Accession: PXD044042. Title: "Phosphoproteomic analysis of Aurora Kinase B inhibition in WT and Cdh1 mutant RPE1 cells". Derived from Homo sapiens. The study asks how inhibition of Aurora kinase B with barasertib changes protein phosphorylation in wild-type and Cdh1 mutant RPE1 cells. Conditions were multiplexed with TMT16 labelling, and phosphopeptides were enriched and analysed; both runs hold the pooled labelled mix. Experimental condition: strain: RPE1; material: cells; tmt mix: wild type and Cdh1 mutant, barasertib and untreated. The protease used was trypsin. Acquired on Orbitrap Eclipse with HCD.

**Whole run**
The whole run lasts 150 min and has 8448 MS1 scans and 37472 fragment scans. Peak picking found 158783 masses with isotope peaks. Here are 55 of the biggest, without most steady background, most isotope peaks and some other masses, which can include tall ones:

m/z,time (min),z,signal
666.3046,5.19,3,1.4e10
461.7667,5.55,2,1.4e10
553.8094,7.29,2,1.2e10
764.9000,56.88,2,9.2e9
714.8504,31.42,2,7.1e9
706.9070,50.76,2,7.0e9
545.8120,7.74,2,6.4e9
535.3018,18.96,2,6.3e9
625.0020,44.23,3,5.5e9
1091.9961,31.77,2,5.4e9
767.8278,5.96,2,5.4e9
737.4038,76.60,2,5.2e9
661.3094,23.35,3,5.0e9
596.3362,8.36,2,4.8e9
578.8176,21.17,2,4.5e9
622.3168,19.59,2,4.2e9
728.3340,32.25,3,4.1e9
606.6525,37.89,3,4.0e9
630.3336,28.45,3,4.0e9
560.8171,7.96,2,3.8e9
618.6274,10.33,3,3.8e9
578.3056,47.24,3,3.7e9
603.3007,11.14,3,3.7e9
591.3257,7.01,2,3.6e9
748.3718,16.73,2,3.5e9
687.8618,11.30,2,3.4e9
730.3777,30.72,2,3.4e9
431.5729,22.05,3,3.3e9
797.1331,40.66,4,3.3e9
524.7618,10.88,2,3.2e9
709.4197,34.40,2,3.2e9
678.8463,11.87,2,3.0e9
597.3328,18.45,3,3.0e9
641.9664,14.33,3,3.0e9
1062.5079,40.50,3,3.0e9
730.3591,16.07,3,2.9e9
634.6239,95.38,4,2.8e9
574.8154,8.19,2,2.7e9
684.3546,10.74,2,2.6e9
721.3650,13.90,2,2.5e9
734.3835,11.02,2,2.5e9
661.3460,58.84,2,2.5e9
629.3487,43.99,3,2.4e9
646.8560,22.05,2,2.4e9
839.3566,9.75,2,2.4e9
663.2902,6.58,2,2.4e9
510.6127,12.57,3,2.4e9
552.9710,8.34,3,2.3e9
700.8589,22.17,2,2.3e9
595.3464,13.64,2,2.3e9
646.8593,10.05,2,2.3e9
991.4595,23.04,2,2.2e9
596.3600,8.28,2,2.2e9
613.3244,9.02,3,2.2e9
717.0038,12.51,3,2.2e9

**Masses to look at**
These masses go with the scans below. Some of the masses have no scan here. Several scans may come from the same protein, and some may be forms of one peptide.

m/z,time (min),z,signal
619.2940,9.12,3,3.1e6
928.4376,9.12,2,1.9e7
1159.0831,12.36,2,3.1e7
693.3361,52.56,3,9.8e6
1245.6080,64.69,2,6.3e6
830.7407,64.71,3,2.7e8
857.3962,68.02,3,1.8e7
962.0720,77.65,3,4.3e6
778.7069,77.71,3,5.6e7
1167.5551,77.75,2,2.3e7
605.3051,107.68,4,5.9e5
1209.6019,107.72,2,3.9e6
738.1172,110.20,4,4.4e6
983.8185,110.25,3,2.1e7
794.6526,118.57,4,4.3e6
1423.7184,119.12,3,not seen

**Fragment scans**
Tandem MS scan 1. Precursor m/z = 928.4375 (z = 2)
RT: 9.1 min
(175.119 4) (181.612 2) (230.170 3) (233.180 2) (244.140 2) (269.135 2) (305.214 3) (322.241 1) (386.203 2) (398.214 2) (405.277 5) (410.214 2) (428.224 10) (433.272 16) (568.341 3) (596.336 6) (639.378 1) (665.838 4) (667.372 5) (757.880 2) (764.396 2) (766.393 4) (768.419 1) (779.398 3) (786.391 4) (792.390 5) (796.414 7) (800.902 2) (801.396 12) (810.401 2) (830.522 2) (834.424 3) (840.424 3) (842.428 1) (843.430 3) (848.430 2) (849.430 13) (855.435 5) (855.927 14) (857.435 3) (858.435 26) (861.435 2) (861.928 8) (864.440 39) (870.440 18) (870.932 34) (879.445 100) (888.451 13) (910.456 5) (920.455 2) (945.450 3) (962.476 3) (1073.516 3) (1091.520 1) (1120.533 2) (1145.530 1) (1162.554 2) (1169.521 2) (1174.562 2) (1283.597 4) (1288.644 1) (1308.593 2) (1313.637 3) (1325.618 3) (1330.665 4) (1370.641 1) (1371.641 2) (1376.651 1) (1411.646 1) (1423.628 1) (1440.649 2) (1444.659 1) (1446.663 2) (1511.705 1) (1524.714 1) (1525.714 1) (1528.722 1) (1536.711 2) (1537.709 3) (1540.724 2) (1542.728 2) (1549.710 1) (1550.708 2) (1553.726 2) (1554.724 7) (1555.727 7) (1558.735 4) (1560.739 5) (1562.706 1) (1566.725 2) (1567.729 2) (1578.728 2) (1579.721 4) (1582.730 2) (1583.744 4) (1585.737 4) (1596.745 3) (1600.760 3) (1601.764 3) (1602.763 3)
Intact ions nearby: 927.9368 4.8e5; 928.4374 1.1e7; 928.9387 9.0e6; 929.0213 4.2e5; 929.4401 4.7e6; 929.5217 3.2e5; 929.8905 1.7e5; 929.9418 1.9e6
Leading candidate: [TMTpro]-QYAENYTRPSS[Phospho]R (probable, 95%)
From: Leucine-rich repeat flightless-interacting protein 2 (LRRFIP2, Q9Y608)
Fragment annotation: 879.445 (precursor-H3PO4++), 433.272 (b1), 428.224 (y4-H3PO4), 796.414 (b4), 596.336 (b2), 792.390 (b11-H3PO4++), 405.277 (a1), 667.372 (b3), 910.456 (b5), 665.838 (b8++), 1330.665 (b8), 175.119 (y1), 962.476 (y8-H3PO4), 1073.516 (b6), 305.214 (tag ion), 1325.618 (y11-H3PO4), 568.341 (a2), 1313.637 (b8-NH3), 757.880 (b10++), 244.140 (y2-H3PO4), 1174.562 (b7), 848.430 (y7-H3PO4), 1162.554 (y10-H3PO4), 768.419 (a4), 639.378 (a3), 1091.520 (y9-H3PO4)

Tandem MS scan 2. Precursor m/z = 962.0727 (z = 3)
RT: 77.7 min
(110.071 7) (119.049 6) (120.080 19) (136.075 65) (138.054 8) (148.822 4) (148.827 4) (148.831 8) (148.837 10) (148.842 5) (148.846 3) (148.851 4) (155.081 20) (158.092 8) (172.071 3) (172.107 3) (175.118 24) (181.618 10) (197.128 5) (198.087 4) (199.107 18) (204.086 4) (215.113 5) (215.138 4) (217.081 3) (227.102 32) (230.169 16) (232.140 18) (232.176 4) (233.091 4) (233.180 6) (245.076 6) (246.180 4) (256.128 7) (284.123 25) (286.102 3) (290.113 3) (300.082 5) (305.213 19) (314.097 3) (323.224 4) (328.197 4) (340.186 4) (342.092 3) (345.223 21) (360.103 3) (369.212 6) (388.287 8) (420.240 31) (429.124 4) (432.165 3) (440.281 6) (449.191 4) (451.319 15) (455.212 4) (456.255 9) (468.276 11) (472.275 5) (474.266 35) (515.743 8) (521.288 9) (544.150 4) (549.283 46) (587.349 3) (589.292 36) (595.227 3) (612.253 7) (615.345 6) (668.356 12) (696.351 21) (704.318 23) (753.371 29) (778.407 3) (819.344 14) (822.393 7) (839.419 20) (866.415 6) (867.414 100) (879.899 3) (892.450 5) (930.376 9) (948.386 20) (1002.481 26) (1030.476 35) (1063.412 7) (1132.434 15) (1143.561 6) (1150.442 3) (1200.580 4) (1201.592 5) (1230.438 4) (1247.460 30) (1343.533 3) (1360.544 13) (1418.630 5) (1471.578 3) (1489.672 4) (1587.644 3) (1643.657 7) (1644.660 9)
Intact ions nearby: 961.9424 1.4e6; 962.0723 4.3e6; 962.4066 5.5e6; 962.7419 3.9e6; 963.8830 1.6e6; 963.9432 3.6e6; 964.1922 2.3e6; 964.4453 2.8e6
Leading candidate: [TMTpro]-DEFGNYIGPELDS[Phospho]DEDDDELGR (confident, 99%)
From: 116 kDa U5 small nuclear ribonucleoprotein component (EFTUD2, Q15029)
Fragment annotation: 867.414 (b5), 136.075 (imm(Y)), 549.283 (b2), 589.292 (y5), 1030.476 (b6), 474.266 (y4), 227.102 (internal PE), 420.240 (b1), 1247.460 (y11-H3PO4), 753.371 (b4), 1002.481 (a6), 284.123 (internal GPE), 175.118 (y1), 704.318 (y6), 345.223 (y3), 696.351 (b3), 948.386 (y8), 155.081 (internal GP), 839.419 (a5), 305.213 (tag ion), 120.080 (imm(F)), 232.140 (y2), 199.107 (internal PE-CO), 1132.434 (y10-H3PO4), 819.344 (y7), 1360.544 (y12-H3PO4), 668.356 (a3), 521.288 (a2), 456.255 (y4-H2O), 1644.660 (y15-H3PO4 M+1), 930.376 (y8-H2O), 158.092 (y1-NH3), 1643.657 (y15-H3PO4), 1063.412 (y9), 1143.561 (b7), 245.076 (internal DE), 215.113 (y2-NH3), 1201.592 (b8 M+1), 328.197 (y3-NH3), 340.186 (internal PEL), 455.212 (internal PELD), 1200.580 (b8), 172.071 (internal GN), 360.103 (internal DED), 217.081 (internal DE-CO), 342.092 (internal DED-H2O)

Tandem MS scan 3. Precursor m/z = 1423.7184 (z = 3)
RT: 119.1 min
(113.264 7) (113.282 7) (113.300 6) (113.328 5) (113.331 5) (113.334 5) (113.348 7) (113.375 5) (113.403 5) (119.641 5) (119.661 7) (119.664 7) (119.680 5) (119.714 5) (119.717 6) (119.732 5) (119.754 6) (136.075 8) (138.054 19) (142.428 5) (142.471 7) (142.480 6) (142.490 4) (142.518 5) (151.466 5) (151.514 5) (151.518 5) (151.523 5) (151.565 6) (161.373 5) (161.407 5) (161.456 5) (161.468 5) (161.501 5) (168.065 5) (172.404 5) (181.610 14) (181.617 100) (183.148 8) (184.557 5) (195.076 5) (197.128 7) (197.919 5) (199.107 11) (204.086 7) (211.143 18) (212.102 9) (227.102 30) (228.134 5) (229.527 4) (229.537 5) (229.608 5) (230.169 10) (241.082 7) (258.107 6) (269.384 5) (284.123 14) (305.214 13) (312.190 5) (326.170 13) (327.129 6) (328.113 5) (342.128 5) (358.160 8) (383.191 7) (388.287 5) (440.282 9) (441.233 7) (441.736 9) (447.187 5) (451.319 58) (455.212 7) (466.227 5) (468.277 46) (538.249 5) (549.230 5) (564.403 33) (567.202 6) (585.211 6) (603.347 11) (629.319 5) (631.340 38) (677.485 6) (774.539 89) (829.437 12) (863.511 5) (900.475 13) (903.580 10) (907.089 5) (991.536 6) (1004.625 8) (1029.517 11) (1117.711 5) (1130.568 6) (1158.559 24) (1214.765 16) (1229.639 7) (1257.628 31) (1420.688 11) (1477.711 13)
Leading candidate: [TMTpro]-YYPTAEEVYGPEVETIVQEEDT[Phospho]QPLTEPIIK[TMTpro] (possible, 50%); or [TMTpro]-YYPTAEEVYGPEVET[Phospho]IVQEEDTQPLTEPIIK[TMTpro] (possible, 45%)
From: 116 kDa U5 small nuclear ribonucleoprotein component (EFTUD2, Q15029)
Fragment annotation for the first candidate: 774.539 (y4), 451.319 (y1), 468.277 (b1), 631.340 (b2), 564.403 (y2), 1257.628 (b8), 227.102 (internal PE), 1158.559 (b7), 211.143 (internal PL), 1214.765 (y8), 284.123 (internal GPE), 326.170 (internal PEV), 305.214 (tag ion), 1477.711 (b10), 900.475 (b5), 829.437 (b4), 1029.517 (b6), 199.107 (internal PT), 603.347 (a2), 1420.688 (b9), 903.580 (y5), 440.282 (a1), 136.075 (imm(Y)), 1004.625 (y6), 358.160 (internal EEV), 183.148 (internal PL-CO), 1229.639 (a8), 455.212 (internal PEVE), 383.191 (internal GPEV), 441.233 (internal PLTE), 258.107 (internal QE), 677.485 (y3), 1130.568 (a7), 1117.711 (y7), 447.187 (internal YGPE), 312.190 (internal PLT), 228.134 (internal VQ)

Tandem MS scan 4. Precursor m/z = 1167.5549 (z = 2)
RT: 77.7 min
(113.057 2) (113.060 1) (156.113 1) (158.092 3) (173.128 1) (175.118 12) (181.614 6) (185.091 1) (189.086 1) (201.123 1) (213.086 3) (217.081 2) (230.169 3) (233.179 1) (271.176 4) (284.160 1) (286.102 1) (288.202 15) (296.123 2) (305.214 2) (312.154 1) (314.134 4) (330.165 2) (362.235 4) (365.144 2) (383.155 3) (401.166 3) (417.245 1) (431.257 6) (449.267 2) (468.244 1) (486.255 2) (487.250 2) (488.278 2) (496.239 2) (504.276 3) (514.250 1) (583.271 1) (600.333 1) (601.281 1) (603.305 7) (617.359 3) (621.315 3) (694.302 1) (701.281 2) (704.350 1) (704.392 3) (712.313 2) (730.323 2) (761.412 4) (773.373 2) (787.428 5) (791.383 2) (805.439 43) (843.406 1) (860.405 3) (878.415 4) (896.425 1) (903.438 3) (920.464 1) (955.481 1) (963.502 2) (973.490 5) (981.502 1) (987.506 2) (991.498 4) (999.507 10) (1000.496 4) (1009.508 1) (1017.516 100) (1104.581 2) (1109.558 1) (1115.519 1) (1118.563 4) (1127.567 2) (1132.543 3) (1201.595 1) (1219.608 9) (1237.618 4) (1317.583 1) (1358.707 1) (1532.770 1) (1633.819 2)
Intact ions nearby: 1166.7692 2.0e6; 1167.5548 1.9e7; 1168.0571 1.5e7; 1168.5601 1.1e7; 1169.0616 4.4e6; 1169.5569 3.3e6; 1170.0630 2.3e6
Leading candidate: [TMTpro]-GS[Phospho]GDTSSLIDPDTSLSELR (confident, 98%)
From: Leucine-rich repeat flightless-interacting protein 2 (LRRFIP2, Q9Y608)
Fragment annotation: 1017.516 (y9), 805.439 (y7), 288.202 (y2), 175.118 (y1), 999.507 (y9-H2O), 1219.608 (b10-H3PO4), 603.305 (b4-H3PO4), 431.257 (b2-H3PO4), 787.428 (y7-H2O), 878.415 (b7-H3PO4), 314.134 (internal PDT), 1118.563 (precursor-H3PO4++), 1000.496 (y9-NH3), 991.498 (b8-H3PO4), 362.235 (b1), 271.176 (y2-NH3), 213.086 (internal DP), 704.392 (y6), 1132.543 (y10), 903.438 (y17++), 617.359 (y5), 401.166 (internal PDTS), 504.276 (y4), 158.092 (y1-NH3), 305.214 (tag ion), 1633.819 (y15), 1104.581 (b9-H3PO4), 296.123 (internal PDT-H2O), 791.383 (b6-H3PO4), 217.081 (internal DT), 330.165 (internal LSE), 487.250 (y4-NH3), 701.281 (b4), 488.278 (b3-H3PO4), 1115.519 (y10-NH3), 704.350 (b5-H3PO4), 920.464 (y8), 601.281 (internal PDTSLS), 417.245 (y3), 514.250 (internal PDTSL), 201.123 (internal SL), 189.086 (internal TS), 1532.770 (y14), 185.091 (internal DP-CO), 600.333 (y5-NH3), 173.128 (internal SL-CO), 312.154 (internal LSE-H2O), 1358.707 (y12), 1317.583 (b10)

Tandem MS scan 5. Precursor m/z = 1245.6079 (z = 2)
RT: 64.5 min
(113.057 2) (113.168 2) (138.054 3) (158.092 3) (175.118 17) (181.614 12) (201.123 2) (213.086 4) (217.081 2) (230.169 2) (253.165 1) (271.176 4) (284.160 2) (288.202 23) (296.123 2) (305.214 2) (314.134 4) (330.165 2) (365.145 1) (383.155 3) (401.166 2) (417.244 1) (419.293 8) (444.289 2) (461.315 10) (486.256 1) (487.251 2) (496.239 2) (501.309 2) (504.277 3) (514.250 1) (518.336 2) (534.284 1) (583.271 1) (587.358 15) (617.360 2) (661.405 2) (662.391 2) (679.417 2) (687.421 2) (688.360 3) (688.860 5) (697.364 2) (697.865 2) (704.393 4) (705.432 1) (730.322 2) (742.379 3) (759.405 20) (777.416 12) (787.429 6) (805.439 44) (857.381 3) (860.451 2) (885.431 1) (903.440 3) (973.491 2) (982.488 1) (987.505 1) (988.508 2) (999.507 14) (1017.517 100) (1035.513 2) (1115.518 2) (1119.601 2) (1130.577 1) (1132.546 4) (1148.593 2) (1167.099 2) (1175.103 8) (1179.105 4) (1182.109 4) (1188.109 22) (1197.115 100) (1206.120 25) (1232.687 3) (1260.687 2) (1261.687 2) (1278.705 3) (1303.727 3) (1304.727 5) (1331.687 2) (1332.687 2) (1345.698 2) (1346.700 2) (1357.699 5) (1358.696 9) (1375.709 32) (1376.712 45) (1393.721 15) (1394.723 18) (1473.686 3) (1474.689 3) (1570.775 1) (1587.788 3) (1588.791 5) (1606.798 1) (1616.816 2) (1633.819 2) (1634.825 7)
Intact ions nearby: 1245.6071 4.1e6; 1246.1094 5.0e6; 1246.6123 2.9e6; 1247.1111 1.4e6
Compared with scan 4, the neutral mass is about 156.11 Da heavier. Shared peaks include that scan's y4, y5, y6, y7, y9, y10, y15 and y17++. Moved by the same mass: scan 4's b1 to 518.336 (b2 here), b4 to 857.381 (b5 here), b10 to 1473.686 (b11 here).
Leading candidate: [TMTpro]-RGS[Phospho]GDTSSLIDPDTSLSELR (probable, 90%)
From: Leucine-rich repeat flightless-interacting protein 2 (LRRFIP2, Q9Y608)
Fragment annotation: 1017.517 (y9), 1376.712 (b11-H3PO4 M+1), 805.439 (y7), 1375.709 (b11-H3PO4), 288.202 (y2), 759.405 (b5-H3PO4), 175.118 (y1), 587.358 (b3-H3PO4), 999.507 (y9-H2O), 461.315 (b1), 787.429 (y7-H2O), 1588.791 (b13-H3PO4 M+1), 688.860 (b11-H3PO4++ M+1), 271.176 (y2-NH3), 704.393 (y6), 314.134 (internal PDT), 1132.546 (y10), 213.086 (internal DP), 688.360 (b11-H3PO4++), 158.092 (y1-NH3), 903.440 (y17++), 1587.788 (b13-H3PO4), 1474.689 (b11 M+1), 857.381 (b5), 1473.686 (b11), 504.277 (y4), 518.336 (b2), 1261.687 (b10-H3PO4 M+1), 401.166 (internal PDTS), 487.251 (y4-NH3), 1260.687 (b10-H3PO4), 617.360 (y5), 296.123 (internal PDT-H2O), 217.081 (internal DT), 1633.819 (y15), 330.165 (internal LSE), 305.214 (tag ion), 1115.518 (y10-NH3), 860.451 (b6-H3PO4), 201.123 (internal SL), 501.309 (b2-NH3), 514.250 (internal PDTSL), 417.244 (y3)

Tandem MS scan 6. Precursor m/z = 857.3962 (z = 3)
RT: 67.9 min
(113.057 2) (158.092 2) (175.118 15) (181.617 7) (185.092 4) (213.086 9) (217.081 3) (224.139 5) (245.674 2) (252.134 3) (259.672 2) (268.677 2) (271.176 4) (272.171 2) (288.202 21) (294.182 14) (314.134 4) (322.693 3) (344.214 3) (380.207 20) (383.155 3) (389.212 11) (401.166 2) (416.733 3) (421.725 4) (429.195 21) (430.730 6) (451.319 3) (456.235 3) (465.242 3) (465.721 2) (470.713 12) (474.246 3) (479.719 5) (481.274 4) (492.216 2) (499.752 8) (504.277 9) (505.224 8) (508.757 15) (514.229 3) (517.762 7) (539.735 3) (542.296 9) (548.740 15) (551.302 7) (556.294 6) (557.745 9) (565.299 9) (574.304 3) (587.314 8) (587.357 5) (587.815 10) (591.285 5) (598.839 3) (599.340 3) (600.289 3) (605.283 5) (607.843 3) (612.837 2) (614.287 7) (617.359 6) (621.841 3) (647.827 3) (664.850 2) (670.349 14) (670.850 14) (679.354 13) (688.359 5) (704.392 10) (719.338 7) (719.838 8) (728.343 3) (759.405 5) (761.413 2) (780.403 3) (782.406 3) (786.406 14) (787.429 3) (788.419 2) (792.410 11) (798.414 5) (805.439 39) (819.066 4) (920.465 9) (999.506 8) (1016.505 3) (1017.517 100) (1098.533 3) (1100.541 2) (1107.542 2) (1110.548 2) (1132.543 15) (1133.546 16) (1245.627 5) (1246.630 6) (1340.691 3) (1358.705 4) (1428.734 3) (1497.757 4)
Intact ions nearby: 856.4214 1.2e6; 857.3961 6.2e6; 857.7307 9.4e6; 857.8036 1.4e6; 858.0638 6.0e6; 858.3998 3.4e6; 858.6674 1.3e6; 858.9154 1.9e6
Compared with scan 5, this peptide measures about 79.97 Da heavier. Recurring here: scan 5's y1, y2, y4, y5, y6, y7, y9 and y10.
Leading candidate: [TMTpro]-RGS[Phospho]GDTS[Phospho]SLIDPDTSLSELR (possible, 50%); or [TMTpro]-RGS[Phospho]GDTSS[Phospho]LIDPDTSLSELR (possible, 40%)
From: Leucine-rich repeat flightless-interacting protein 2 (LRRFIP2, Q9Y608)
Fragment annotation for the first candidate: 1017.517 (y9), 805.439 (y7), 288.202 (y2), 429.195 (b5++), 380.207 (b5-H3PO4++), 1133.546 (y10 M+1), 1132.543 (y10), 175.118 (y1), 670.850 (y12-H2O++), 294.182 (b3-H3PO4++), 470.713 (b6-H2O++), 704.392 (y6), 920.465 (y8), 213.086 (internal DP), 557.745 (b8-H3PO4++), 504.277 (y4), 999.506 (y9-H2O), 614.287 (b9-H3PO4++), 1246.630 (y11 M+1), 430.730 (b6-H3PO4++), 617.359 (y5), 587.357 (b3-H3PO4), 1245.627 (y11), 759.405 (b5-H3PO4), 479.719 (b6++), 314.134 (internal PDT), 185.092 (internal DP-CO), 1358.705 (y12), 271.176 (y2-NH3), 787.429 (y7-H2O), 322.693 (b4-H3PO4++), 728.343 (b11-H3PO4++), 514.229 (b7-H3PO4++), 217.081 (internal DT), 1340.691 (y12-H2O), 401.166 (internal PDTS), 788.419 (y7-NH3), 259.672 (b2++), 158.092 (y1-NH3)

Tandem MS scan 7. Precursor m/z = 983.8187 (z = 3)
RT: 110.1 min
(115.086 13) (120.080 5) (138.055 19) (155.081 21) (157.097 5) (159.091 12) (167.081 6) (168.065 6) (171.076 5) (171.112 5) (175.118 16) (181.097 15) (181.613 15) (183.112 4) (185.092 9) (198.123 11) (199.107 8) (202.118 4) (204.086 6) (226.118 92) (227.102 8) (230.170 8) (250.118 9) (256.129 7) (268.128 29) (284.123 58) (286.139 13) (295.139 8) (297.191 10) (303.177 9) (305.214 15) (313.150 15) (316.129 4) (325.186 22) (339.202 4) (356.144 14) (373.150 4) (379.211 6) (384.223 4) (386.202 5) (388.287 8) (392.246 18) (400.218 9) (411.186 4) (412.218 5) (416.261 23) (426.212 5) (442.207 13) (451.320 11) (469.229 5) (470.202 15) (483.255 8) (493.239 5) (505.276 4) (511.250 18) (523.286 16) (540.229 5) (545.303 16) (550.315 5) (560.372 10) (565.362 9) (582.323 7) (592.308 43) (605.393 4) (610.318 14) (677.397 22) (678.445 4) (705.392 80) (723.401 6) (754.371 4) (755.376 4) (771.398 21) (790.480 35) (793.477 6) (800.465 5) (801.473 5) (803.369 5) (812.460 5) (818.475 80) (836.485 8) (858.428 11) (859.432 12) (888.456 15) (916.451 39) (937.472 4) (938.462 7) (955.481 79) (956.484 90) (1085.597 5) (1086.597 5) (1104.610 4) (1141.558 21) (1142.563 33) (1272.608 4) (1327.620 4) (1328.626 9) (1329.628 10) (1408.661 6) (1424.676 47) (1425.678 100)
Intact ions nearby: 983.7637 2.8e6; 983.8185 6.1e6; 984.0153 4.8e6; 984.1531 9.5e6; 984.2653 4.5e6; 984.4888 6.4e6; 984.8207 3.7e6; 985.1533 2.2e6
Leading candidate: [TMTpro]-SMS[Phospho]LIPTSPQVPGEWPSPEELGAR (probable, 90%); or [TMTpro]-SMSLIPTS[Phospho]PQVPGEWPSPEELGAR (unlikely, 5%)
From: Protein Smaug homolog 2 (SAMD4B, Q5PRF9)
Fragment annotation for the first candidate: 956.484 (y9 M+1), 818.475 (b5-H3PO4), 705.392 (b4-H3PO4), 955.481 (y9), 284.123 (internal PGE), 1424.676 (y13), 592.308 (b3-H3PO4), 916.451 (b5), 268.128 (internal PTS-H2O), 416.261 (y4), 325.186 (internal PQV), 771.398 (y7), 1141.558 (y10), 511.250 (internal PTSPQ), 392.246 (b1), 175.118 (y1), 545.303 (y5), 523.286 (b2), 305.214 (tag ion), 470.202 (internal PGEW), 888.456 (a5), 313.150 (internal SPQ), 610.318 (internal PTSPQV), 356.144 (internal PEE), 286.139 (internal PTS), 159.091 (imm(W)), 859.432 (y8 M+1), 858.428 (y8), 303.177 (y3), 295.139 (internal SPQ-H2O), 938.462 (y9-NH3), 386.202 (y7++), 540.229 (internal PSPEE), 803.369 (b4), 412.218 (internal SPQV), 469.229 (internal PEEL), 1327.620 (y12), 937.472 (y9-H2O), 373.150 (internal GEW), 411.186 (internal PSPE), 754.371 (y7-NH3), 505.276 (b2-H2O)

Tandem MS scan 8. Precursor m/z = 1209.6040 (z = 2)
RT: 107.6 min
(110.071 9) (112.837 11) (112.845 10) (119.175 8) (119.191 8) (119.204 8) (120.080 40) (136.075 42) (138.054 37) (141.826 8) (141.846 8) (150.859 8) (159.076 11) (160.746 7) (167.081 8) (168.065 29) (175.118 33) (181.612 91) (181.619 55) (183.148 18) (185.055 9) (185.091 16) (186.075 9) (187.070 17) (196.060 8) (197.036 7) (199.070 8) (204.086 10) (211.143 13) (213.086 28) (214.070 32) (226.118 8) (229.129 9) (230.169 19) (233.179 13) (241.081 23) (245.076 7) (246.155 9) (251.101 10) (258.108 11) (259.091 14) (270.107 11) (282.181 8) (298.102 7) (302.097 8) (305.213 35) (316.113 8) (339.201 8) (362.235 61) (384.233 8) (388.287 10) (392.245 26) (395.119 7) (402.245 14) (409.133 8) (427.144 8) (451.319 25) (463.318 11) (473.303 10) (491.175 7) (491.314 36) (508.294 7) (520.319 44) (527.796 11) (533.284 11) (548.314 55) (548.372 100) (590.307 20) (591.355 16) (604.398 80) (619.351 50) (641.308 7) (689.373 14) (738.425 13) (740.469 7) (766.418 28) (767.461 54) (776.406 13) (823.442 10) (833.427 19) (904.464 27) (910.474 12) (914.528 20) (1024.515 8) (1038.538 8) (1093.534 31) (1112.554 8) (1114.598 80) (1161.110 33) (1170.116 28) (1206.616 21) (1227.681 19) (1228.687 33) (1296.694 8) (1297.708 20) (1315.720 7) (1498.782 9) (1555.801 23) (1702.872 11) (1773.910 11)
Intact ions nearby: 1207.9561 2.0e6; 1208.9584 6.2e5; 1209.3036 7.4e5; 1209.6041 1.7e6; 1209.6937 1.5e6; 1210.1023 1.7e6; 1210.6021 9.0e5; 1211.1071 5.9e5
Leading candidate: [TMTpro]-GWAFGSNS[Phospho]LPIAGSVGMGVAR (confident, 99%)
From: Protein Smaug homolog 2 (SAMD4B, Q5PRF9)
Fragment annotation: 1114.598 (y12), 362.235 (b1), 548.314 (b2), 619.351 (b3), 520.319 (a2), 120.080 (imm(F)), 305.213 (tag ion), 175.118 (y1), 1093.534 (b8-H3PO4), 766.418 (b4), 904.464 (y10), 1206.616 (b9-H3PO4), 590.307 (y6), 833.427 (y9), 1227.681 (y13), 591.355 (a3), 689.373 (y7), 402.245 (y4), 738.425 (a4), 776.406 (y8), 910.474 (b6), 533.284 (y5), 823.442 (b5), 246.155 (y2), 229.129 (y2-NH3), 282.181 (internal PIA), 384.233 (y4-H2O), 339.201 (internal PIAG), 1024.515 (b7), 1296.694 (y14-H3PO4)

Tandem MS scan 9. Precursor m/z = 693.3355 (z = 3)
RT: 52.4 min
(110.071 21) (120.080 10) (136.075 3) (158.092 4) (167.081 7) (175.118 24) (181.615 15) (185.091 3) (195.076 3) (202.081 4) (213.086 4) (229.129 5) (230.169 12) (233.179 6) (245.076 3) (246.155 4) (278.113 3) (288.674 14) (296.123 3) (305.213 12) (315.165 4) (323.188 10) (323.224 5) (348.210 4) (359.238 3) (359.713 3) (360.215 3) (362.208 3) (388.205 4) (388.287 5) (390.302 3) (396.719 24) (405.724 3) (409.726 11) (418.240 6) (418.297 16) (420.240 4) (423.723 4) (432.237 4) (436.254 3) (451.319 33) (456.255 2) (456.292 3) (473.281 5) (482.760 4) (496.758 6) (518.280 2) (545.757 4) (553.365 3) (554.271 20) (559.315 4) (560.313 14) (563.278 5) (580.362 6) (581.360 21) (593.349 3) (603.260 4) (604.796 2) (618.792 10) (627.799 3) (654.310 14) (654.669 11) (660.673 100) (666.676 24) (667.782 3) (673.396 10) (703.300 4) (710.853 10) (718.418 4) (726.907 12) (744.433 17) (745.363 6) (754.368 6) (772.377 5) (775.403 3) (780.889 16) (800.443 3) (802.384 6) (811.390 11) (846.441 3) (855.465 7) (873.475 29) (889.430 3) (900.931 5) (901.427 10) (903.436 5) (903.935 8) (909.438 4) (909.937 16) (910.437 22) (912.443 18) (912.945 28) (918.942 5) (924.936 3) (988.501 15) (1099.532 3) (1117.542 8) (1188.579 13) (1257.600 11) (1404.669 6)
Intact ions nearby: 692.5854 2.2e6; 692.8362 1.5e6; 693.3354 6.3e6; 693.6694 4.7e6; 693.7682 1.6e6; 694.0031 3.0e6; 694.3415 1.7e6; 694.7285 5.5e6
Leading candidate: [TMTpro]-DRFS[Phospho]AEDEALSNIAR (confident, 99%)
From: Leucine-rich repeat flightless-interacting protein 2 (LRRFIP2, Q9Y608)
Fragment annotation: 660.673 (precursor-H3PO4+++), 873.475 (y8), 396.719 (b4-H3PO4++), 175.118 (y1), 554.271 (b7-H3PO4++), 744.433 (y7), 780.889 (y14-H3PO4++), 988.501 (y9), 288.674 (b2++), 654.310 (b9-H3PO4++), 560.313 (y5), 1188.579 (y11), 305.213 (tag ion), 811.390 (b12-H3PO4++), 1257.600 (y12-H3PO4), 618.792 (b8-H3PO4++), 710.853 (b10-H3PO4++), 120.080 (imm(F)), 673.396 (y6), 1117.542 (y10), 855.465 (y8-H2O), 496.758 (b6-H3PO4++), 754.368 (b11-H3PO4++), 1404.669 (y13-H3PO4), 229.129 (y2-NH3), 473.281 (y4), 703.300 (b9++), 202.081 (internal SN), 315.165 (internal LSN), 420.240 (b1), 559.315 (b2-NH3), 158.092 (y1-NH3), 432.237 (b5-H3PO4++), 246.155 (y2), 603.260 (b7++), 359.238 (y3), 245.076 (internal ED), 1099.532 (y10-H2O), 362.208 (b3++), 667.782 (b8++), 456.255 (y4-NH3)

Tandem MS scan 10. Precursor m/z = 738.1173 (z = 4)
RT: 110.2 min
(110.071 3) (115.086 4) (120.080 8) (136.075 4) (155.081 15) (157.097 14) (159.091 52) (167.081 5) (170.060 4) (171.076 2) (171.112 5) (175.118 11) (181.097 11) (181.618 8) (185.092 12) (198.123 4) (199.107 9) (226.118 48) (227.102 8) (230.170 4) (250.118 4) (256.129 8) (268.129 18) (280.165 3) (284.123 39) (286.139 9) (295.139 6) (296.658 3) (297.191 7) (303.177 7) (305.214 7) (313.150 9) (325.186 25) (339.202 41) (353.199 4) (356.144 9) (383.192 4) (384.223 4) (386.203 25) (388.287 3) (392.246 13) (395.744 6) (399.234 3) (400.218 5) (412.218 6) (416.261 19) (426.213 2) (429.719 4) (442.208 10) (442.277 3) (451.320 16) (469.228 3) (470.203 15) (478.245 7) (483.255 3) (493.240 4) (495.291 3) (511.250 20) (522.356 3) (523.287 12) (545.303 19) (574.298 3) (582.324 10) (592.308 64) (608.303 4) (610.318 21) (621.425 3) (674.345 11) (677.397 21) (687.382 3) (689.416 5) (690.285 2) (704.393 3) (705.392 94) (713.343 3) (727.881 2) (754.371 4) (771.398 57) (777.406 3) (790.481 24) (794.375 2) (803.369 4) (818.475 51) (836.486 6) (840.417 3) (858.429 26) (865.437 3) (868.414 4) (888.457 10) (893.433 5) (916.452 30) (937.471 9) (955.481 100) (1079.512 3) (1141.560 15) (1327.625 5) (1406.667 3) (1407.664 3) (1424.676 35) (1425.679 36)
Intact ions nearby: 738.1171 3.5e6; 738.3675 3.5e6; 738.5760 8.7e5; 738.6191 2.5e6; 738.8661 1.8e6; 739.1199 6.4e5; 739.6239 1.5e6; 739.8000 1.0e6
Same neutral mass as scan 7, in a different charge state and at about the same time. Shared peaks include scan 7's y5, y7, y7++, y8, y9, y10, y12 and y13.
Leading candidate: [TMTpro]-SMS[Phospho]LIPTSPQVPGEWPSPEELGAR (confident, 99%)
From: Protein Smaug homolog 2 (SAMD4B, Q5PRF9)
Fragment annotation: 955.481 (y9), 705.392 (b4-H3PO4), 592.308 (b3-H3PO4), 771.398 (y7), 159.091 (imm(W)), 818.475 (b5-H3PO4), 226.118 (internal PQ), 284.123 (internal PGE), 1425.679 (y13 M+1), 1424.676 (y13), 916.452 (b5), 858.429 (y8), 325.186 (internal PQV), 386.203 (y7++), 610.318 (internal PTSPQV), 511.250 (internal PTSPQ), 545.303 (y5), 416.261 (y4), 268.129 (internal PTS-H2O), 470.203 (internal PGEW), 1141.560 (y10), 155.081 (internal PG), 157.097 (internal SP-CO), 392.246 (b1), 523.287 (b2), 185.092 (internal SP), 674.345 (y6), 175.118 (y1), 181.097 (internal PT-H2O), 888.457 (a5), 937.471 (y9-H2O), 356.144 (internal PEE), 313.150 (internal SPQ), 199.107 (internal PT), 286.139 (internal PTS), 227.102 (internal PE), 305.214 (tag ion), 478.245 (y9++), 303.177 (y3), 295.139 (internal SPQ-H2O), 412.218 (internal SPQV), 171.112 (internal LG), 167.081 (internal SP-H2O), 1327.625 (y12), 383.192 (internal PTSP), 429.719 (y8++), 608.303 (internal PQVPGE), 198.123 (internal PQ-CO), 754.371 (y7-NH3), 803.369 (b4), 840.417 (y8-H2O), 1407.664 (y13-H2O M+1), 1406.667 (y13-H2O), 495.291 (a2), 399.234 (y4-NH3), 469.228 (internal PEEL), 690.285 (b3)

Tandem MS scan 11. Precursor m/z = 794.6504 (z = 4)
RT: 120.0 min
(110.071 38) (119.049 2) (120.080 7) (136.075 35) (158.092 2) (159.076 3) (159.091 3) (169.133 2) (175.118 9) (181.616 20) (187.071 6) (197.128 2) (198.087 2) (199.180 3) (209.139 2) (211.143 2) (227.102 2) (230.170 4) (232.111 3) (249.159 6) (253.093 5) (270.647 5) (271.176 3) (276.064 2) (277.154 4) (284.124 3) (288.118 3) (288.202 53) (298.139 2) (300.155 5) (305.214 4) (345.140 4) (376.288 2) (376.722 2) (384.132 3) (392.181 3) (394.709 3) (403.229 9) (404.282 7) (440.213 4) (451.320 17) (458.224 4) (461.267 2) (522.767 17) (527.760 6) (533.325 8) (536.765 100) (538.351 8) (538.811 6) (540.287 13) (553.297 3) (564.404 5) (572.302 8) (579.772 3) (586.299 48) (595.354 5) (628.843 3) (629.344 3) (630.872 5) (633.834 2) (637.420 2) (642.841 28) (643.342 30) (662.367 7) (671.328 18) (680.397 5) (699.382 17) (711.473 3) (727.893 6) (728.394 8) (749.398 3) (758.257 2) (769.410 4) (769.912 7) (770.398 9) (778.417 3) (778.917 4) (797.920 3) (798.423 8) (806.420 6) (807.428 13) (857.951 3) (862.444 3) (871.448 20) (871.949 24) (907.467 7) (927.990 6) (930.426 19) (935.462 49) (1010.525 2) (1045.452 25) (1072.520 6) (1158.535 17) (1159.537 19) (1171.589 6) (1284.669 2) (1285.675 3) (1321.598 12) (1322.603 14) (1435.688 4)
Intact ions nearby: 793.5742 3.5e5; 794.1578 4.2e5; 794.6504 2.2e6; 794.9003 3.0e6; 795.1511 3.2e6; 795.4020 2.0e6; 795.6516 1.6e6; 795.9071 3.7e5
Leading candidate: [TMTpro]-VEESGEHVILGTGELYLDC[Carbamidomethyl]VMHDLR (confident, 99%)
From: 116 kDa U5 small nuclear ribonucleoprotein component (EFTUD2, Q15029)
Fragment annotation: 536.765 (b7++), 288.202 (y2), 935.462 (b6), 586.299 (b8++), 110.071 (imm(H)), 136.075 (imm(Y)), 643.342 (b9++ M+1), 642.841 (b9++), 1045.452 (y8), 871.949 (b14++ M+1), 871.448 (b14++), 930.426 (y7), 1159.537 (y9 M+1), 671.328 (y5), 699.382 (b10++), 1158.535 (y9), 1322.603 (y10 M+1), 540.287 (y4), 1321.598 (y10), 770.398 (y6), 175.118 (y1), 403.229 (y3), 533.325 (b2), 728.394 (b11++ M+1), 907.467 (a6), 404.282 (b1), 662.367 (b3), 249.159 (internal LY-CO), 187.071 (internal GE), 806.420 (b5), 527.760 (b7-H2O++), 1072.520 (b7), 727.893 (b11++), 1171.589 (b8), 927.990 (b15++), 253.093 (internal HD), 270.647 (y4++), 300.155 (internal GEL), 1435.688 (b23-H2O++), 305.214 (tag ion), 778.917 (b12++ M+1), 345.140 (internal GTGE), 769.410 (b12-H2O++), 277.154 (internal LY), 778.417 (b12++), 749.398 (b4), 1285.675 (b9 M+1), 159.076 (internal GT), 862.444 (b14-H2O++), 384.132 (internal MHD), 797.920 (b13-H2O++), 288.118 (internal TGE), 392.181 (internal YLD), 271.176 (y2-NH3), 579.772 (y9++), 276.064 (internal DC[Carbamidomethyl]), 1284.669 (b9), 633.834 (b9-H2O++), 158.092 (y1-NH3), 376.288 (a1)

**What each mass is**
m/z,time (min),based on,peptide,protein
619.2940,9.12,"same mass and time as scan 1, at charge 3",[TMTpro]-QYAENYTRPSS[Phospho]R,LRRFIP2
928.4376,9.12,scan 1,[TMTpro]-QYAENYTRPSS[Phospho]R,LRRFIP2
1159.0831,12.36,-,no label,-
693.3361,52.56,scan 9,[TMTpro]-DRFS[Phospho]AEDEALSNIAR,LRRFIP2
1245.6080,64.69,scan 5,[TMTpro]-RGS[Phospho]GDTSSLIDPDTSLSELR,LRRFIP2
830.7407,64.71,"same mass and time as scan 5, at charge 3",[TMTpro]-RGS[Phospho]GDTSSLIDPDTSLSELR,LRRFIP2
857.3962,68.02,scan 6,[TMTpro]-RGS[Phospho]GDTS[Phospho]SLIDPDTSLSELR (site uncertain),LRRFIP2
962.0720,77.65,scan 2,[TMTpro]-DEFGNYIGPELDS[Phospho]DEDDDELGR,EFTUD2
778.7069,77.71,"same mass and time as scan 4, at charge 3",[TMTpro]-GS[Phospho]GDTSSLIDPDTSLSELR,LRRFIP2
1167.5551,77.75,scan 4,[TMTpro]-GS[Phospho]GDTSSLIDPDTSLSELR,LRRFIP2
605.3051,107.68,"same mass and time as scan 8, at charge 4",[TMTpro]-GWAFGSNS[Phospho]LPIAGSVGMGVAR,SAMD4B
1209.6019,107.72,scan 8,[TMTpro]-GWAFGSNS[Phospho]LPIAGSVGMGVAR,SAMD4B
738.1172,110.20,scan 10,[TMTpro]-SMS[Phospho]LIPTSPQVPGEWPSPEELGAR,SAMD4B
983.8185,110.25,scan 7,[TMTpro]-SMS[Phospho]LIPTSPQVPGEWPSPEELGAR (site uncertain),SAMD4B
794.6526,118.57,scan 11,[TMTpro]-VEESGEHVILGTGELYLDC[Carbamidomethyl]VMHDLR,EFTUD2
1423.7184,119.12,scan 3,[TMTpro]-YYPTAEEVYGPEVETIVQEEDT[Phospho]QPLTEPIIK[TMTpro] (site uncertain),EFTUD2

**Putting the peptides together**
- Scans 1, 4, 5, 6 and 9: 4 peptides of Leucine-rich repeat flightless-interacting protein 2 (LRRFIP2, Q9Y608). These scans cover residues 15-29, 299-310 and 326-345 of its 721 residues.
- Scans 2, 3 and 11: 3 peptides of 116 kDa U5 small nuclear ribonucleoprotein component (EFTUD2, Q15029). These scans cover residues 7-28, 65-95 and 621-645 of its 972 residues.
- Scans 7, 8 and 10: 2 peptides of Protein Smaug homolog 2 (SAMD4B, Q5PRF9). These scans cover residues 236-259 and 550-570 of its 694 residues.